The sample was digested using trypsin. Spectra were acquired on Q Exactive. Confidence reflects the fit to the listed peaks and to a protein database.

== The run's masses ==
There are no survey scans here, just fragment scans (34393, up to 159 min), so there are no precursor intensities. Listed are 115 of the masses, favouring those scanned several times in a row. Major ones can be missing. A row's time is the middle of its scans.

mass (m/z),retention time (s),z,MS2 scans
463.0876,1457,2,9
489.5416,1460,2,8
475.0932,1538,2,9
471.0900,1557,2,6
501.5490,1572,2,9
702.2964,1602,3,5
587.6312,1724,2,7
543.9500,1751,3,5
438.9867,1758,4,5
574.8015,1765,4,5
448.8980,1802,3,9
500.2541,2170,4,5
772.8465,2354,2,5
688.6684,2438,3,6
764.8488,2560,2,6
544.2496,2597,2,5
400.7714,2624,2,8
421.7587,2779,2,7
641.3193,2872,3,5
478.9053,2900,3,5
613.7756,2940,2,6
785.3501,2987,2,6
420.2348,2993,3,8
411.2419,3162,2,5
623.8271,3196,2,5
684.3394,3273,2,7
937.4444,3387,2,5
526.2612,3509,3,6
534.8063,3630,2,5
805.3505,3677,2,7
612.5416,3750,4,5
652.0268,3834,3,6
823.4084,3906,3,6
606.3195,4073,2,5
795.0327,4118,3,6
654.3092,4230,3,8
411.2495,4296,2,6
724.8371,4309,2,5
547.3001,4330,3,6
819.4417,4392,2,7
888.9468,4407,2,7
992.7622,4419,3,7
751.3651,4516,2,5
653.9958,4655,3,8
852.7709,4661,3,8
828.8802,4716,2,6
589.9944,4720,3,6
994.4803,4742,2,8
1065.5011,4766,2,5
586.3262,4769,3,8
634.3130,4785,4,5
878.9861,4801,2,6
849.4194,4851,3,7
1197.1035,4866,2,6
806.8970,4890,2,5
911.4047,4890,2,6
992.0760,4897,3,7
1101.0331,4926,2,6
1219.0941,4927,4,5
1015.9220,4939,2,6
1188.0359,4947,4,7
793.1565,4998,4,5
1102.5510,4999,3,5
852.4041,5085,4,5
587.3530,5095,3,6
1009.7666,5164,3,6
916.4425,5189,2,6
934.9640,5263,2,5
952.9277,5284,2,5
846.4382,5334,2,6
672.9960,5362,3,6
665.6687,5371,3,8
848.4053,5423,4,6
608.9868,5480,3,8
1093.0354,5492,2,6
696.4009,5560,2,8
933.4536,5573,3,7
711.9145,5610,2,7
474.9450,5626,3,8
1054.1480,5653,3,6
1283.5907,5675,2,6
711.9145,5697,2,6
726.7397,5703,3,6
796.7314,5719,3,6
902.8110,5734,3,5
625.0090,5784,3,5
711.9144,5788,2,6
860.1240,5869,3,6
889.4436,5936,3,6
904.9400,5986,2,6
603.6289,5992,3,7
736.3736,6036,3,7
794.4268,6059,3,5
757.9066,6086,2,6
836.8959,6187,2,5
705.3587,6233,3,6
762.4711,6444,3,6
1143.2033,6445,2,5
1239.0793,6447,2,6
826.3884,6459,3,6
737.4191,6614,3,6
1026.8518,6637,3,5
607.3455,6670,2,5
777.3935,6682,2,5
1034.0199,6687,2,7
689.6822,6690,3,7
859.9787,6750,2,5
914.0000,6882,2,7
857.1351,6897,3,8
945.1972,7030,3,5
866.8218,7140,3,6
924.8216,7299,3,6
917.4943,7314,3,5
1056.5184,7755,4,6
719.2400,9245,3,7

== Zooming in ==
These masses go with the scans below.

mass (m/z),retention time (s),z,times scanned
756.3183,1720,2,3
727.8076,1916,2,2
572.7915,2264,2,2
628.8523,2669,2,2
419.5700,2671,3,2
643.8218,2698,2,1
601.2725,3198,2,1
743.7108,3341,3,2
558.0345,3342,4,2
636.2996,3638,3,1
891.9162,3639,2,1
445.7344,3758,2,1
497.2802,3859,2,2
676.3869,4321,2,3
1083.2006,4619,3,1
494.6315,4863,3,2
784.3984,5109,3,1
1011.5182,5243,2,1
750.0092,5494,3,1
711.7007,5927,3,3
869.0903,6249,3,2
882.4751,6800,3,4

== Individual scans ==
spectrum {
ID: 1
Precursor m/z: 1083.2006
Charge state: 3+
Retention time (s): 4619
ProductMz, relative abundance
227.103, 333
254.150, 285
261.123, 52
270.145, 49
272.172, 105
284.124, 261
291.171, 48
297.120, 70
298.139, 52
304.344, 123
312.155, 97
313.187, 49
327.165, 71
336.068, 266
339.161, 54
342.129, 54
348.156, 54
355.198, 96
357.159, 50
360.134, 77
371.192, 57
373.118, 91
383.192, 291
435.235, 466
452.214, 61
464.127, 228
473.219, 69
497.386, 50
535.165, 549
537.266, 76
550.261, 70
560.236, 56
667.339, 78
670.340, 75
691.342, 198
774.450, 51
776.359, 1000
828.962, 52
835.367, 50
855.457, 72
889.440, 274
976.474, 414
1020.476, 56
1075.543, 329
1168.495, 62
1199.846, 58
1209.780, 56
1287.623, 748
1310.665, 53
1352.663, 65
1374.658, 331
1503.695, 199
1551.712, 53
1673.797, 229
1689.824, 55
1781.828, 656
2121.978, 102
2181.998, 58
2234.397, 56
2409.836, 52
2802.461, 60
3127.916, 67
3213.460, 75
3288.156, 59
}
Top candidate: VTAPEGVSTVGKPYGMGLESPDVSLPEDYPR
Assignment confidence: fairly confident, 90%
What each peak is: PE internal (227.103) | b3-H2O (254.150) | PY internal (261.123) | TAP internal (270.145) | y2 (272.172) | PEG internal (284.124) | APE internal (298.139) | PDV internal (312.155) | PED internal (342.129) | PEGV internal (383.192) | y3 (435.235) | b6-H2O (537.266) | y4 (550.261) | y6 (776.359) | y7 (889.440) | y8 (976.474) | y9 (1075.543) | y11 (1287.623) | y12 (1374.658) | y13 (1503.695) | y15 (1673.797) | y19 (2121.978)

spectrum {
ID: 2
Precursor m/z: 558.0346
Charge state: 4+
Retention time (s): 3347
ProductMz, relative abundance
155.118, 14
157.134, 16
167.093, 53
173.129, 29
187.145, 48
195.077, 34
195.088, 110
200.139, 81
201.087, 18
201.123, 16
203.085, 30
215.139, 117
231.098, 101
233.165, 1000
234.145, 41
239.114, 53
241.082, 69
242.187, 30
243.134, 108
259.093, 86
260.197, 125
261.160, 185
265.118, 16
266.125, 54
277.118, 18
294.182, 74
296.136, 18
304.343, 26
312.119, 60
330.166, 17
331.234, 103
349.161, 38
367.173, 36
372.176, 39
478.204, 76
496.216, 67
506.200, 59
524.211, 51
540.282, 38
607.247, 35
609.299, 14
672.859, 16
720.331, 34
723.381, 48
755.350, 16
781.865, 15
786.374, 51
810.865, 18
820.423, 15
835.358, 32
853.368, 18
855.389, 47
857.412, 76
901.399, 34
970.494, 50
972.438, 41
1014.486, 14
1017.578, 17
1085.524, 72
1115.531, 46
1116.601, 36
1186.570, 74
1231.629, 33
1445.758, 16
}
Top candidate: FLEEAGHTIDGGTRGEVEAIK
Assignment confidence: fairly confident, 90%
What each peak is: a2 (233.165) | y2-H2O (242.187) | y2 (260.197) | b2 (261.160) | AGH internal (266.125) | GHT internal (296.136) | TID internal (330.166) | y3 (331.234) | AGHT internal (367.173) | LEE internal (372.176) | y13 2+ (672.859) | y14 2+ (723.381) | y16 2+ (820.423) | y11 (1116.601) | y12 (1231.629) | y14 (1445.758)

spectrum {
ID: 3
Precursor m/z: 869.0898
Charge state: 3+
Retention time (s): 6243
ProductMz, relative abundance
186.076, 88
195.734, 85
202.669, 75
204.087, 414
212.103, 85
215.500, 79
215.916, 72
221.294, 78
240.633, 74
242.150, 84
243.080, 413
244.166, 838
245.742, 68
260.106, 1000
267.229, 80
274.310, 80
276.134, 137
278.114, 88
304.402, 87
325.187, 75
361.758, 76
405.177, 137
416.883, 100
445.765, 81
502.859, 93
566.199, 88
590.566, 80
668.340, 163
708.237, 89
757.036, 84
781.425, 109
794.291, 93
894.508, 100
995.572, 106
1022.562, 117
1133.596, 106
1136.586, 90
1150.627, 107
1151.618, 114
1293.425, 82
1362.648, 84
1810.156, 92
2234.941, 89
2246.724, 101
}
Top candidate: MQFQEYYHNTIQQLLYNFPK
Assignment confidence: fairly confident, 90%
What each peak is: IQ internal (242.150) | b2-NH3 (243.080) | y2 (244.166) | b2 (260.106) | QF internal (276.134) | YN internal (278.114) | FQE internal (405.177) | y5 (668.340) | y6 (781.425) | y7 (894.508) | y8 (1022.562) | y9-NH3 (1133.596) | y9 (1150.627)

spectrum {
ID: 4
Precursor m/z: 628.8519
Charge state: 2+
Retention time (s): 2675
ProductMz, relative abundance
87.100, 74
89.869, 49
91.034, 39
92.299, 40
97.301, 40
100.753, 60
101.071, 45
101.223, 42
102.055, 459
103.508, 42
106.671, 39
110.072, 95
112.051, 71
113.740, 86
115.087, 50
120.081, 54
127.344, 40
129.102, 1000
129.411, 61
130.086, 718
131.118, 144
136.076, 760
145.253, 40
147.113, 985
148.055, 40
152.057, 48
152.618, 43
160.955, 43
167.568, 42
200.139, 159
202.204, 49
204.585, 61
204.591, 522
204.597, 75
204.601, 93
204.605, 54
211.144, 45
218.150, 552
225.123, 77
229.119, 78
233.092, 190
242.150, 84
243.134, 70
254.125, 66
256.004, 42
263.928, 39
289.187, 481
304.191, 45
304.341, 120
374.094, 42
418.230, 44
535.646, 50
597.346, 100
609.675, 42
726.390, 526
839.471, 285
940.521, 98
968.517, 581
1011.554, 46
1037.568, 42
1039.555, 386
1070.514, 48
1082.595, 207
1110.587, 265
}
Top candidate: NRLNVELEAAK
Assignment confidence: confident, 99%
What each peak is: imm(E) (102.055) | y1-H2O (129.102) | y1-NH3 (130.086) | y1 (147.113) | y2-H2O (200.139) | y2 (218.150) | EL-H2O internal (225.123) | VE internal (229.119) | EL internal (243.134) | b2-NH3 (254.125) | y3 (289.187) | y4 (418.230) | b5 (597.346) | b6 (726.390) | b7 (839.471) | a8 (940.521) | b8 (968.517) | a9 (1011.554) | b9 (1039.555) | a10 (1082.595) | b10 (1110.587)

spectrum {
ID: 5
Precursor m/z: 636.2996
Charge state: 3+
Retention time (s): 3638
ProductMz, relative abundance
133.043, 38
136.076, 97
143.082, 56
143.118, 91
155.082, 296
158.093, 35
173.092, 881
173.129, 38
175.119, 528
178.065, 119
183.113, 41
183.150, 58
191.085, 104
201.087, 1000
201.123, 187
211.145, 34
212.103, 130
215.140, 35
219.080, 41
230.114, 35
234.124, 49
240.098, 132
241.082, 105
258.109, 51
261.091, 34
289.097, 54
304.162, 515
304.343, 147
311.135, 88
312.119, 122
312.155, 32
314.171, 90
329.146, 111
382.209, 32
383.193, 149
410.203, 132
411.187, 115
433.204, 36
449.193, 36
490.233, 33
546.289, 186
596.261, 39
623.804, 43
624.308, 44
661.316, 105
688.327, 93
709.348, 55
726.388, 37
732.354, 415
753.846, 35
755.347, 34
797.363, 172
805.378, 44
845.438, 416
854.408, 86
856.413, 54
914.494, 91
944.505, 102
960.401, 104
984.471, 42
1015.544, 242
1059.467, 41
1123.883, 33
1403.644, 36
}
Top candidate: AELSMEGIVGDRSEEER
Assignment confidence: confident, 99%
What each peak is: y1-NH3 (158.093) | a2 (173.092) | LS-CO internal (173.129) | y1 (175.119) | LS-H2O internal (183.113) | SM-CO internal (191.085) | b2 (201.087) | LS internal (201.123) | SM internal (219.080) | ME internal (261.091) | y2 (304.162) | b3 (314.171) | b4-H2O (383.193) | y3 (433.204) | y11 2+ (623.804) | y11 2+ isotope (624.308) | y12 2+ (688.327) | y13 2+ (753.846) | y14 2+ (797.363) | y6 (805.378) | y8-NH3 (960.401) | y9-NH3 (1059.467)

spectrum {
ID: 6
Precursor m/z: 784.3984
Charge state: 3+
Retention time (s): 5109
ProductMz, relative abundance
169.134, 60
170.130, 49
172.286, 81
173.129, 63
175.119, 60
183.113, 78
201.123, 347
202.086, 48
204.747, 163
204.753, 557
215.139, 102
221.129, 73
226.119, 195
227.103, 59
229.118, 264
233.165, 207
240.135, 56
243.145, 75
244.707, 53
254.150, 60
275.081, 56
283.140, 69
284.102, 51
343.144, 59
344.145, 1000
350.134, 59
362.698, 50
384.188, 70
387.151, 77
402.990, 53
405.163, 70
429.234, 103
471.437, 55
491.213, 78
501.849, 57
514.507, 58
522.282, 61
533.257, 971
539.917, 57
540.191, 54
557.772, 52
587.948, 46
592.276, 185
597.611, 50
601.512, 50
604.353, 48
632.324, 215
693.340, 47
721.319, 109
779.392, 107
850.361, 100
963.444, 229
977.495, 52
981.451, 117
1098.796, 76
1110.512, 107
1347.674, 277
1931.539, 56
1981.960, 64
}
Top candidate: LDDLFTGNKPVGLSDFVPSSDK
Assignment confidence: fairly confident, 90%
What each peak is: a2 (201.123) | b2 (229.118) | NK internal (243.145) | PVG internal (254.150) | b3 (344.145) | SDF internal (350.134) | PSSD internal (387.151) | DDLF internal (491.213) | y5 (533.257) | y6 (632.324) | y7 (779.392) | y9-H2O (963.444) | y9 (981.451) | y13 (1347.674)
Apparently also in the isolation window: EKIDPATLC[+57.0215]NVFIEEGDC[+57.0215]IK [z=3] - y5 (592.276) | y6 (721.319) | y7 (850.361) | y9 (1110.512)

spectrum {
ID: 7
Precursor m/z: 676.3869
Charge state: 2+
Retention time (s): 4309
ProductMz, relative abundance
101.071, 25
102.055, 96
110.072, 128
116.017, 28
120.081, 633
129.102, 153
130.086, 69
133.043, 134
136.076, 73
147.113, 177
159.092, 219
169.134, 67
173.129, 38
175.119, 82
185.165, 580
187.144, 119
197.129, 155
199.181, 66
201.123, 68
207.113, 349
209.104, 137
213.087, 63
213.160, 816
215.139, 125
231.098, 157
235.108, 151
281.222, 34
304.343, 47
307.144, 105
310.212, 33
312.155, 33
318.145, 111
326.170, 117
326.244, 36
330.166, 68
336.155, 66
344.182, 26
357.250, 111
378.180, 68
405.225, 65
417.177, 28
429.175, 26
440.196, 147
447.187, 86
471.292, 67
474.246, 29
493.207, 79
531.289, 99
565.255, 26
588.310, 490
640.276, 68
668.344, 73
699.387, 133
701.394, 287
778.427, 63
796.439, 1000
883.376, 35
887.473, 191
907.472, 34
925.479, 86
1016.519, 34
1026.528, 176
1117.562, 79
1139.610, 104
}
Top candidate: VLLTEPPMNPLK
Assignment confidence: confident, 99%
What each peak is: imm(E) (102.055) | y1-H2O (129.102) | y1-NH3 (130.086) | y1 (147.113) | a2 (185.165) | b2 (213.160) | LTE-H2O internal (326.170) | b3 (326.244) | LTE internal (344.182) | y3 (357.250) | PPMN internal (440.196) | y4 (471.292) | y6 (699.387) | y7 (796.439) | y8-H2O (907.472) | y8 (925.479) | y9 (1026.528) | y10 (1139.610)

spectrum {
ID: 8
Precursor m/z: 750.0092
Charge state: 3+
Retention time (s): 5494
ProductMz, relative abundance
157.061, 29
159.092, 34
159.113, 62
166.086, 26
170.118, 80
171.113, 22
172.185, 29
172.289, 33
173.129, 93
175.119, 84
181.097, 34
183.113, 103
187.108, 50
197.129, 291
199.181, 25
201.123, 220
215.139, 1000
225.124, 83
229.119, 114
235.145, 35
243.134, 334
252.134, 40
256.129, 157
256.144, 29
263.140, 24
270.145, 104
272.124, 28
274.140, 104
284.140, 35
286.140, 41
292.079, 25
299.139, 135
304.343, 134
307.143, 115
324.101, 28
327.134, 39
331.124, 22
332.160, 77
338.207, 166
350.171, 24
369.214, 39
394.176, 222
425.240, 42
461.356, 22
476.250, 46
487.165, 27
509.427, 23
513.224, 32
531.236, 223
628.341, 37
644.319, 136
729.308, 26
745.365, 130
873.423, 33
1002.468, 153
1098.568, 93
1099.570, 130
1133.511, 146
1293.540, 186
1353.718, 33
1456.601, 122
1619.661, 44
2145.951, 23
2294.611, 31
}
Top candidate: EILSSVYYC[+57.0215]MEQTLHSC[+57.0215]K
Assignment confidence: confident, 99%
What each peak is: SV-CO internal (159.113) | LS-CO internal (173.129) | LS-H2O internal (183.113) | SV internal (187.108) | LS internal (201.123) | a2 (215.139) | b2-H2O (225.124) | VY-CO internal (235.145) | b2 (243.134) | SSV-H2O internal (256.129) | VY internal (263.140) | SSV internal (274.140) | C[+57.0215]M internal (292.079) | YY-CO internal (299.139) | y2 (307.143) | YC[+57.0215] internal (324.101) | YY internal (327.134) | SVY-H2O internal (332.160) | b3-H2O (338.207) | SVY internal (350.171) | y3 (394.176) | b4-H2O (425.240) | YYC[+57.0215] internal (487.165) | y4-H2O (513.224) | y4 (531.236) | y5 (644.319) | y6 (745.365) | y7 (873.423) | y8 (1002.468) | y9 (1133.511) | y10 (1293.540) | y11 (1456.601) | y12 (1619.661)

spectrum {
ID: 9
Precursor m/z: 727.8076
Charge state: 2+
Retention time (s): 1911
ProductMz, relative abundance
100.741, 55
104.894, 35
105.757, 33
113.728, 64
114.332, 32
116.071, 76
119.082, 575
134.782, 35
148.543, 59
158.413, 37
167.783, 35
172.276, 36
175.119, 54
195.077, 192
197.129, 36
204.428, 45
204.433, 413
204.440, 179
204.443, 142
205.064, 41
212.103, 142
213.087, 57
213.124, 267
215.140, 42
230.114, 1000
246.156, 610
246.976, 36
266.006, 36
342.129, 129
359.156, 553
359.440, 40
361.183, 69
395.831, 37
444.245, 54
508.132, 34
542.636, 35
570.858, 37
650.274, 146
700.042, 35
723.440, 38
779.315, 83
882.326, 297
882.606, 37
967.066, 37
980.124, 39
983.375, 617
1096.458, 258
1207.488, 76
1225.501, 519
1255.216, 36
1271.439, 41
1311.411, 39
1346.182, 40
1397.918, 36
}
Top candidate: TQEITCESSDDAR
Assignment confidence: confident, 99%
What each peak is: y1 (175.119) | IT-H2O internal (197.129) | TC internal (205.064) | b2-H2O (212.103) | b2-NH3 (213.087) | IT internal (215.140) | b2 (230.114) | y2 (246.156) | b3-NH3 (342.129) | b3 (359.156) | y3 (361.183) | y6 (650.274) | y7 (779.315) | y8 (882.326) | y9 (983.375) | y10 (1096.458) | y11-H2O (1207.488) | y11 (1225.501)

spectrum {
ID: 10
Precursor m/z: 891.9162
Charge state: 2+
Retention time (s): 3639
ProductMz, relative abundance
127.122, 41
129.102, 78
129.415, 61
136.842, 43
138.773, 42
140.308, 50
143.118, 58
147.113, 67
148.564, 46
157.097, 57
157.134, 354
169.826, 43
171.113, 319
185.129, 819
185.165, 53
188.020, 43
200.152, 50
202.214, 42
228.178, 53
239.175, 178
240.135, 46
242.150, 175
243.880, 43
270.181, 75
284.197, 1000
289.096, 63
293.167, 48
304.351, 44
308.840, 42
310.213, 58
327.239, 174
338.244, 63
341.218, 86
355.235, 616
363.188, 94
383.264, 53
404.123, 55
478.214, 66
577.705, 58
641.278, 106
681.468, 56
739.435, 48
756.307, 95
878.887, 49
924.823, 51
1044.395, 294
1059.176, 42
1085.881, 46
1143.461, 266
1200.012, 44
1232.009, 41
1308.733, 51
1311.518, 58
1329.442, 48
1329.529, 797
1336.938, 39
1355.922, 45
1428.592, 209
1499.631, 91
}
Top candidate: ALVAVGEVC[+57.0215]QDYDTDK
Assignment confidence: confident, 99%
What each peak is: y1-H2O (129.102) | VA-CO internal (143.118) | y1 (147.113) | VG internal (157.097) | a2 (157.134) | VA internal (171.113) | b2 (185.129) | VAV internal (270.181) | b3 (284.197) | C[+57.0215]Q internal (289.096) | a4 (327.239) | b4 (355.235) | y3 (363.188) | LVAV internal (383.264) | C[+57.0215]QD internal (404.123) | y4 (478.214) | y5 (641.278) | b8 (739.435) | y6 (756.307) | y8 (1044.395) | y9 (1143.461) | y11-H2O (1311.518) | y11 (1329.529) | y12 (1428.592) | y13 (1499.631)

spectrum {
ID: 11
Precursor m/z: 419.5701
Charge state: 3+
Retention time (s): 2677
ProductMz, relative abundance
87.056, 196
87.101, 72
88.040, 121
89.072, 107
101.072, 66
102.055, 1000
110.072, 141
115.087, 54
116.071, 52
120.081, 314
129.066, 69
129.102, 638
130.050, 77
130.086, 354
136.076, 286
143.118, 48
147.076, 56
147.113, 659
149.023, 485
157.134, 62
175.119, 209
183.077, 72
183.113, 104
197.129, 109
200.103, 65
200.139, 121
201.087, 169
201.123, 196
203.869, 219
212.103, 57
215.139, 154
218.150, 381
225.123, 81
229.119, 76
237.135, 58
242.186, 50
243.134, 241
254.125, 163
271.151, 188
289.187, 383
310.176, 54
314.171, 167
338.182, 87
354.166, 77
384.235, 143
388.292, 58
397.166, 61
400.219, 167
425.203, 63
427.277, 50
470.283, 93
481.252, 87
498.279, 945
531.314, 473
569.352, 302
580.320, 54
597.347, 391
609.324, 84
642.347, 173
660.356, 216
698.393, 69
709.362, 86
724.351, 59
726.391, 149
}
The same neutral mass as scan 4, in a different charge state and at about the same time. The peaks in common include that scan's b5, b6, y1, y2 and y3.
Top candidate: NRLNVELEAAK
Assignment confidence: confident, 99%
What each peak is: a1 (87.056) | imm(E) (102.055) | y1-H2O (129.102) | y1-NH3 (130.086) | y1 (147.113) | EA-H2O internal (183.077) | y2-H2O (200.139) | EA internal (201.087) | y2-NH3 (201.123) | EL-CO internal (215.139) | y2 (218.150) | EL-H2O internal (225.123) | VE internal (229.119) | EL internal (243.134) | b2-NH3 (254.125) | b2 (271.151) | y3 (289.187) | LEA internal (314.171) | b3 (384.235) | y4-H2O (400.219) | a4 (470.283) | b4-NH3 (481.252) | b4 (498.279) | y5 (531.314) | a5 (569.352) | b5-NH3 (580.320) | b5 (597.347) | y6-H2O (642.347) | y6 (660.356) | a6 (698.393) | b6-NH3 (709.362) | b6 (726.391)

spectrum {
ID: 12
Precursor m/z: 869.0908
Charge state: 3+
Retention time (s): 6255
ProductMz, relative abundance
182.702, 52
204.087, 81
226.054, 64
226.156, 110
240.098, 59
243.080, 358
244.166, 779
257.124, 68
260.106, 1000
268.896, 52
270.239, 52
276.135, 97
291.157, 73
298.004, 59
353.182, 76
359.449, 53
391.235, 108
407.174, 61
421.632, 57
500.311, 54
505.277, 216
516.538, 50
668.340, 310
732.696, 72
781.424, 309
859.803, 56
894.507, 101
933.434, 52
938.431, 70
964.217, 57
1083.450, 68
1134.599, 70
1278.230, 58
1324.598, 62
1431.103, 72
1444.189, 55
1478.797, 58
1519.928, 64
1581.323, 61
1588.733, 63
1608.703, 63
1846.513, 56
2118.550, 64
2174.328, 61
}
The same precursor as scan 3 and at about the same time. The peaks in common include that scan's b2, y2, y5, y6 and y7.
Top candidate: MQFQEYYHNTIQQLLYNFPK
Assignment confidence: fairly confident, 90%
What each peak is: y2-H2O (226.156) | b2-NH3 (243.080) | y2 (244.166) | QQ internal (257.124) | b2 (260.106) | QF internal (276.135) | y3 (391.235) | b3 (407.174) | y4 (505.277) | y5 (668.340) | y6 (781.424) | y7 (894.507) | y12 (1478.797)

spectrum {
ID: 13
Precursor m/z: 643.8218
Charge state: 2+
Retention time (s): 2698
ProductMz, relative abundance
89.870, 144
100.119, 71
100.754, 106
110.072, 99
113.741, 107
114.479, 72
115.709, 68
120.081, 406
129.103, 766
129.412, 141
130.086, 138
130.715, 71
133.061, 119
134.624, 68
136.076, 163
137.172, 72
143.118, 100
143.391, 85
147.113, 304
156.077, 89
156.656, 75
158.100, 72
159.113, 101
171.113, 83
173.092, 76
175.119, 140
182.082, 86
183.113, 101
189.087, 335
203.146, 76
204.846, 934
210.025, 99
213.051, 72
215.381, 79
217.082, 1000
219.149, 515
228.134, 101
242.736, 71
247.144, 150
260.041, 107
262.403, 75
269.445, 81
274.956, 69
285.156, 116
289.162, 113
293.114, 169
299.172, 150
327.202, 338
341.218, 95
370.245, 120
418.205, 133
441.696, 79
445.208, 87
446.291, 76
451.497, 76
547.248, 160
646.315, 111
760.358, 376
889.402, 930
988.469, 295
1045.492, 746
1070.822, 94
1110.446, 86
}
Top candidate: AGIGVENVEENR
Assignment confidence: confident, 99%
What each peak is: y1 (175.119) | GIG internal (228.134) | y2 (289.162) | b4 (299.172) | GIGV internal (327.202) | y3 (418.205) | y7 2+ (445.208) | y4 (547.248) | y5 (646.315) | y6 (760.358) | y7 (889.402) | y8 (988.469) | y9 (1045.492)

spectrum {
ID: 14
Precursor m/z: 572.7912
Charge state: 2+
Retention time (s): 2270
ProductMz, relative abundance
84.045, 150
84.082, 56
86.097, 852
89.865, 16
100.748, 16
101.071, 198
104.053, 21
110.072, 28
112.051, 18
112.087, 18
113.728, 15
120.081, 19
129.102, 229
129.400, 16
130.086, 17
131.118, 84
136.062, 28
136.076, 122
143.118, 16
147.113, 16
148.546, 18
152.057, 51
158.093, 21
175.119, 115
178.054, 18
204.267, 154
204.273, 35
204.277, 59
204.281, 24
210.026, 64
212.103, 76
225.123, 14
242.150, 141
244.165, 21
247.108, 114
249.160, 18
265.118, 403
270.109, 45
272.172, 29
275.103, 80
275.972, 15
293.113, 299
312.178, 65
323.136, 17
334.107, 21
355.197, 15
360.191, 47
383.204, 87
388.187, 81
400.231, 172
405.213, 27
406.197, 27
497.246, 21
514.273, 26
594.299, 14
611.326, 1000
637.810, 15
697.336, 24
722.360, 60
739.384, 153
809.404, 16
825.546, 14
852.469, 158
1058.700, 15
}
Top candidate: EYLQPNPGAR
Assignment confidence: confident, 99%
What each peak is: imm(E-H2O) (84.045) | imm(L/I) (86.097) | imm(Q) (101.071) | imm(R-NH3) (112.087) | imm(Y) (136.076) | y1-NH3 (158.093) | y1 (175.119) | PN internal (212.103) | LQ internal (242.150) | a2 (265.118) | b2-H2O (275.103) | b2 (293.113) | y4-NH3 (383.204) | b3-H2O (388.187) | y4 (400.231) | YLQ internal (405.213) | b3 (406.197) | y5-NH3 (497.246) | y5 (514.273) | y6-NH3 (594.299) | y6 (611.326) | y7-NH3 (722.360) | y7 (739.384) | y8 (852.469)

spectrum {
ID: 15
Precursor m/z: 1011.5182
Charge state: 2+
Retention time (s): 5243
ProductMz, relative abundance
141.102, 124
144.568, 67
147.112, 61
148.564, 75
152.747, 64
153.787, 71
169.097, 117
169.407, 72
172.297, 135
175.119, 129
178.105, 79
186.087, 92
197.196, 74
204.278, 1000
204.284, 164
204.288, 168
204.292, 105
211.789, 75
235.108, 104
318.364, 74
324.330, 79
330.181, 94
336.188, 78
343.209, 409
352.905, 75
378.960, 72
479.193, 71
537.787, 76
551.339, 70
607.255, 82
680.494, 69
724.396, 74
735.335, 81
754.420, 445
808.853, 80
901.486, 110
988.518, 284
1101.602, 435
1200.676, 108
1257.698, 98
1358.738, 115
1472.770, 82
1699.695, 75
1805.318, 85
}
Top candidate: FSLDSNTGVLSFPNSLPAR
Assignment confidence: confident, 99%
What each peak is: y1 (175.119) | b2 (235.108) | b3-H2O (330.181) | y3 (343.209) | y7 (754.420) | y8 (901.486) | y9 (988.518) | y10 (1101.602) | y11 (1200.676) | y12 (1257.698) | y13 (1358.738) | y14 (1472.770)

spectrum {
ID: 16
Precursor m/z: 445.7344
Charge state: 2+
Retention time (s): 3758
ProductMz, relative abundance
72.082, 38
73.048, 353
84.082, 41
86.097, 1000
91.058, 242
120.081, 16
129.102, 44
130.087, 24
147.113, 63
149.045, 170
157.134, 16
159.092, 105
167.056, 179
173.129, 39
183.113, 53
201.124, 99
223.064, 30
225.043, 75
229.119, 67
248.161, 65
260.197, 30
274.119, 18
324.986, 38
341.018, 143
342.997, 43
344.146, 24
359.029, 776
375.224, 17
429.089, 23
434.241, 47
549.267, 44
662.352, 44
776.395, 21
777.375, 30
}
Top candidate: LDIDWTK
Assignment confidence: confident, 98%
What each peak is: imm(K-NH3) (84.082) | imm(L/I) (86.097) | y1-H2O (129.102) | y1-NH3 (130.087) | y1 (147.113) | imm(W) (159.092) | a2 (201.124) | b2 (229.119) | y2 (248.161) | DID internal (344.146) | y3 (434.241) | y4 (549.267) | y5 (662.352) | y6 (777.375)

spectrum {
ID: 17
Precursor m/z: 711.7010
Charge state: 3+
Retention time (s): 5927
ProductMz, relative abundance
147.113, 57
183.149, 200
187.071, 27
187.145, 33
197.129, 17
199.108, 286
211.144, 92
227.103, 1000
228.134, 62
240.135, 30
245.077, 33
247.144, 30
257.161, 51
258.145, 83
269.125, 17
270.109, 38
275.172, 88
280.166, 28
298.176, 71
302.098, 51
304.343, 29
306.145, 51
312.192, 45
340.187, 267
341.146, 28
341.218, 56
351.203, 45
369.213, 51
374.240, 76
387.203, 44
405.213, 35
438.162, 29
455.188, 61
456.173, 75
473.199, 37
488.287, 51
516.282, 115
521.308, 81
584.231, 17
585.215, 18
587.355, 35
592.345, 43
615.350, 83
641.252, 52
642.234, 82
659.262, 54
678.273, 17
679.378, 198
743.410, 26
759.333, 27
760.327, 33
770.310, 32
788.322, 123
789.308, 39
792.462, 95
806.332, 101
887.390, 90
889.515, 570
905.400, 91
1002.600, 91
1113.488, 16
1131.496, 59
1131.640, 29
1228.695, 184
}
Top candidate: unknown

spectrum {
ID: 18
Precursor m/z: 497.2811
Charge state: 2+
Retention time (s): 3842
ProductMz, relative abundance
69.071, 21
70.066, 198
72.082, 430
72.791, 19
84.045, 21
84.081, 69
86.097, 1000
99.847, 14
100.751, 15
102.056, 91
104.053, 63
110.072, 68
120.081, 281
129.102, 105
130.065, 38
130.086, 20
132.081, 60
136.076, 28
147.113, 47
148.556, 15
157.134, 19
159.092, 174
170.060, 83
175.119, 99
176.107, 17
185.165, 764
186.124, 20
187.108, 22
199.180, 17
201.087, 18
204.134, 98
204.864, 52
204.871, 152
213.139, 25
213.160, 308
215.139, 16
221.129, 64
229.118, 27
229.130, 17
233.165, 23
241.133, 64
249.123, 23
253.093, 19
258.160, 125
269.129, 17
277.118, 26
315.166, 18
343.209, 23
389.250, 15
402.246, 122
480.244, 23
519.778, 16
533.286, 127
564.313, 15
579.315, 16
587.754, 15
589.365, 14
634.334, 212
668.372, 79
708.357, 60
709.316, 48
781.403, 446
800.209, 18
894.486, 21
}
Top candidate: VIFTMGVAR
Assignment confidence: fairly confident, 95%
What each peak is: imm(V) (72.082) | imm(L/I) (86.097) | imm(M) (104.053) | imm(F) (120.081) | y1 (175.119) | a2 (185.165) | b2 (213.160) | FT-CO internal (221.129) | y2-NH3 (229.130) | FT internal (249.123) | y4 (402.246) | y5 (533.286) | y6 (634.334) | y7 (781.403) | y8 (894.486)

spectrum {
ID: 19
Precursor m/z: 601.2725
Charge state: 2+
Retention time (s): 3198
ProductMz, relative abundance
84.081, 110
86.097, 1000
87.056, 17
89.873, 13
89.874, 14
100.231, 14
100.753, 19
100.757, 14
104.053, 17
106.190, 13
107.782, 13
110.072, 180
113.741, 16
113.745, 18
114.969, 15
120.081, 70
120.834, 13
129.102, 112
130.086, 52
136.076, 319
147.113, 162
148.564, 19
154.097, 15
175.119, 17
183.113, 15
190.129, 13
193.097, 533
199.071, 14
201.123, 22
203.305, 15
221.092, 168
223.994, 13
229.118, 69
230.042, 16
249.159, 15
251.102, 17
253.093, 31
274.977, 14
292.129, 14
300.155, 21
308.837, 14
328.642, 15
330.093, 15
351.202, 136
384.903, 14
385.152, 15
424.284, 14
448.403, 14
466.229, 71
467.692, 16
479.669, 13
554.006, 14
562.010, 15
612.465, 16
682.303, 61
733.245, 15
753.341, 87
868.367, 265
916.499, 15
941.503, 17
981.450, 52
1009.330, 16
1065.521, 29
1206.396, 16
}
Top candidate: GYIDASEDGFK
Assignment confidence: confident, 99%
What each peak is: imm(K-NH3) (84.081) | imm(L/I) (86.097) | imm(F) (120.081) | y1-H2O (129.102) | y1-NH3 (130.086) | imm(Y) (136.076) | y1 (147.113) | a2 (193.097) | ID-CO internal (201.123) | b2 (221.092) | ID internal (229.118) | IDA internal (300.155) | y3 (351.202) | y4 (466.229) | y6 (682.303) | y7 (753.341) | y8 (868.367) | y9 (981.450)

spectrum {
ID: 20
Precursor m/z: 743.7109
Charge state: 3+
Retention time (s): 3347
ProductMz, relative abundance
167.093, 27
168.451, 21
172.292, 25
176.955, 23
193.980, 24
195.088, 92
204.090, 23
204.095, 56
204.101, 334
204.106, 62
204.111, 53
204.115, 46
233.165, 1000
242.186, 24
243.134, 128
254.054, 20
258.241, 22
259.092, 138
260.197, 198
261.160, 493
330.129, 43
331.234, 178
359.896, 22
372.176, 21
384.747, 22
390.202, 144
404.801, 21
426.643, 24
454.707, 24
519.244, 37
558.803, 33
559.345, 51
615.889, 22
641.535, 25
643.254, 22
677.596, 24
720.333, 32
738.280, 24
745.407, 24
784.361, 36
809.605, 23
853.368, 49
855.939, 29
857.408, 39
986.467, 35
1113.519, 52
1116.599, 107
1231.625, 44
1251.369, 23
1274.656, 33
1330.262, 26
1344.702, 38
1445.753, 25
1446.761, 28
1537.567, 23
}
Same neutral mass as scan 2, at another charge and at about the same time. Shared peaks include that scan's b2, y2, y3, y11, y12 and y14.
Top candidate: FLEEAGHTIDGGTRGEVEAIK
Assignment confidence: confident, 99%
What each peak is: GH-CO internal (167.093) | GH internal (195.088) | a2 (233.165) | y2-H2O (242.186) | LE internal (243.134) | EE internal (259.092) | y2 (260.197) | b2 (261.160) | EEA internal (330.129) | y3 (331.234) | LEE internal (372.176) | b3 (390.202) | b4 (519.244) | y11 2+ (558.803) | y5 (559.345) | y7 (745.407) | b7 (784.361) | y17 2+ (855.939) | b10 (1113.519) | y11 (1116.599) | y12 (1231.625) | y13 (1344.702) | y14 (1445.753) | y14 isotope (1446.761)

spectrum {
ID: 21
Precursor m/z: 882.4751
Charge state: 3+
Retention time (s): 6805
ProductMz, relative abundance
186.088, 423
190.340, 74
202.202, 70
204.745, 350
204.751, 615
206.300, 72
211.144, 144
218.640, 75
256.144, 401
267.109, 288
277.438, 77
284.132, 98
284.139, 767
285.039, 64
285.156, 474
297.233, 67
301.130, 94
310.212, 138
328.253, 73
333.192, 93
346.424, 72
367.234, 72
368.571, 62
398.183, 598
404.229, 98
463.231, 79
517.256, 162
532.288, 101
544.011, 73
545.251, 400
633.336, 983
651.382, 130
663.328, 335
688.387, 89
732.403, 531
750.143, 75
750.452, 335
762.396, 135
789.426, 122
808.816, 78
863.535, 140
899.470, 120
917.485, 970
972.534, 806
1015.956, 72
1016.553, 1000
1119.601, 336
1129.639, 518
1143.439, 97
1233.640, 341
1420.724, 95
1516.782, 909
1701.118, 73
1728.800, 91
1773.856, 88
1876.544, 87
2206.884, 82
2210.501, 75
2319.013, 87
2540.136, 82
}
Top candidate: HEPVGIVGQVIPWNFPLVMQAWK
Assignment confidence: confident, 99%
What each peak is: GQ internal (186.088) | IP internal (211.144) | PW-CO internal (256.144) | b2 (267.109) | PW internal (284.139) | VGQ internal (285.156) | WN internal (301.130) | VIP internal (310.212) | y2 (333.192) | PVGI internal (367.234) | PWN internal (398.183) | y3 (404.229) | b4 (463.231) | y4 (532.288) | PWNF internal (545.251) | b6 (633.336) | y5 (663.328) | b7 (732.403) | y6 (762.396) | b8 (789.426) | b9-H2O (899.470) | b9 (917.485) | y8 (972.534) | b10 (1016.553) | y9 (1119.601) | b11 (1129.639) | y10 (1233.640) | y12 (1516.782)

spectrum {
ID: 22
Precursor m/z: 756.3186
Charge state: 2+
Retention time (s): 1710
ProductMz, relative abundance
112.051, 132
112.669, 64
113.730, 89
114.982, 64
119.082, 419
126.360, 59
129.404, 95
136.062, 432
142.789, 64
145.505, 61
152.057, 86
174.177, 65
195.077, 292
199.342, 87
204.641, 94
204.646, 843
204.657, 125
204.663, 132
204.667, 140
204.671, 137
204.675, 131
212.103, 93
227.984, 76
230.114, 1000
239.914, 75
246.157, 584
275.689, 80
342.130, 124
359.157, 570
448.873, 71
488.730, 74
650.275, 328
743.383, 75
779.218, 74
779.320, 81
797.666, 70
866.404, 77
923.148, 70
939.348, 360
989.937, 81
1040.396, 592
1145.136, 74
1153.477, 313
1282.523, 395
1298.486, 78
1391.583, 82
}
Against scan 9, this peptide measures about 57.02 Da heavier. The peaks in common include that scan's b2, b3, y2, y6 and y7. Shifted by that mass: that scan's y8 to 939.348, y9 to 1040.396, y10 to 1153.477, y11 to 1282.523.
Top candidate: TQEITC[+57.0215]ESSDDAR
Assignment confidence: confident, 99%
What each peak is: b2-H2O (212.103) | b2 (230.114) | y2 (246.157) | b3-NH3 (342.130) | b3 (359.157) | y6 (650.275) | y7 (779.320) | y8 (939.348) | y9 (1040.396) | y10 (1153.477) | y11 (1282.523)

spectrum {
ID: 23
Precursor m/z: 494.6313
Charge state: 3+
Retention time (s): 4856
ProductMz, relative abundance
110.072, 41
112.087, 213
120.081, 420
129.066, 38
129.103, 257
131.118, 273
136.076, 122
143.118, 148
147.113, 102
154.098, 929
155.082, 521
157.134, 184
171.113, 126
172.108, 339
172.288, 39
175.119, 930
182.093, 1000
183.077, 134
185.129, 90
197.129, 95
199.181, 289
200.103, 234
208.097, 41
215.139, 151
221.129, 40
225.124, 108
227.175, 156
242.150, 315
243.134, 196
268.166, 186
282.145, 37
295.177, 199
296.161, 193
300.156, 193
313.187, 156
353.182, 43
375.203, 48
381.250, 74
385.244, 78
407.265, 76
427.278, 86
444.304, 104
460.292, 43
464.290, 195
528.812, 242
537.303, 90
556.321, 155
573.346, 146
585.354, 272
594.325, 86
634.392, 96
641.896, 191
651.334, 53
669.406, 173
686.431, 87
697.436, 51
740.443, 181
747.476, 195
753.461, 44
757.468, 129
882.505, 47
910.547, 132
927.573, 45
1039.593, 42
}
Top candidate: QAILEGLAIELRR
Assignment confidence: confident, 99%
What each peak is: imm(R-NH3) (112.087) | GL-CO internal (143.118) | AI-CO internal (157.134) | GL internal (171.113) | a2 (172.108) | y1 (175.119) | b2-H2O (182.093) | b2-NH3 (183.077) | AI internal (185.129) | IL-CO internal (199.181) | b2 (200.103) | LE-CO internal (215.139) | LE-H2O internal (225.124) | IL internal (227.175) | GLA internal (242.150) | LE internal (243.134) | LEG-H2O internal (282.145) | b3-H2O (295.177) | b3-NH3 (296.161) | LEG internal (300.156) | b3 (313.187) | y3-NH3 (427.278) | y3 (444.304) | y8 2+ (464.290) | y9 2+ (528.812) | b5-H2O (537.303) | y4-NH3 (556.321) | y4 (573.346) | y10 2+ (585.354) | b6-H2O (594.325) | y11 2+ (641.896) | y5-NH3 (669.406) | y5 (686.431) | y6-NH3 (740.443) | y6 (757.468) | y8-NH3 (910.547) | y8 (927.573) | y9-NH3 (1039.593)

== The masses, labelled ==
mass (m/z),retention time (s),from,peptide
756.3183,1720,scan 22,TQEITC[+57.0215]ESSDDAR
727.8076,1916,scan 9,TQEITCESSDDAR
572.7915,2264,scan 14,EYLQPNPGAR
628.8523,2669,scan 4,NRLNVELEAAK
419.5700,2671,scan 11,NRLNVELEAAK
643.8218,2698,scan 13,AGIGVENVEENR
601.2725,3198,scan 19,GYIDASEDGFK
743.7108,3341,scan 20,FLEEAGHTIDGGTRGEVEAIK
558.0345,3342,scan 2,FLEEAGHTIDGGTRGEVEAIK
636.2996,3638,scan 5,AELSMEGIVGDRSEEER
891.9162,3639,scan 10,ALVAVGEVC[+57.0215]QDYDTDK
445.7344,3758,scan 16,LDIDWTK
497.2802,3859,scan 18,VIFTMGVAR
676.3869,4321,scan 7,VLLTEPPMNPLK
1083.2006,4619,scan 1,VTAPEGVSTVGKPYGMGLESPDVSLPEDYPR
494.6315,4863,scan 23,QAILEGLAIELRR
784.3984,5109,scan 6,LDDLFTGNKPVGLSDFVPSSDK
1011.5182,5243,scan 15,FSLDSNTGVLSFPNSLPAR
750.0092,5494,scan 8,EILSSVYYC[+57.0215]MEQTLHSC[+57.0215]K
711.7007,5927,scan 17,unknown
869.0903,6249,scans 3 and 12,MQFQEYYHNTIQQLLYNFPK
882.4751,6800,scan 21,HEPVGIVGQVIPWNFPLVMQAWK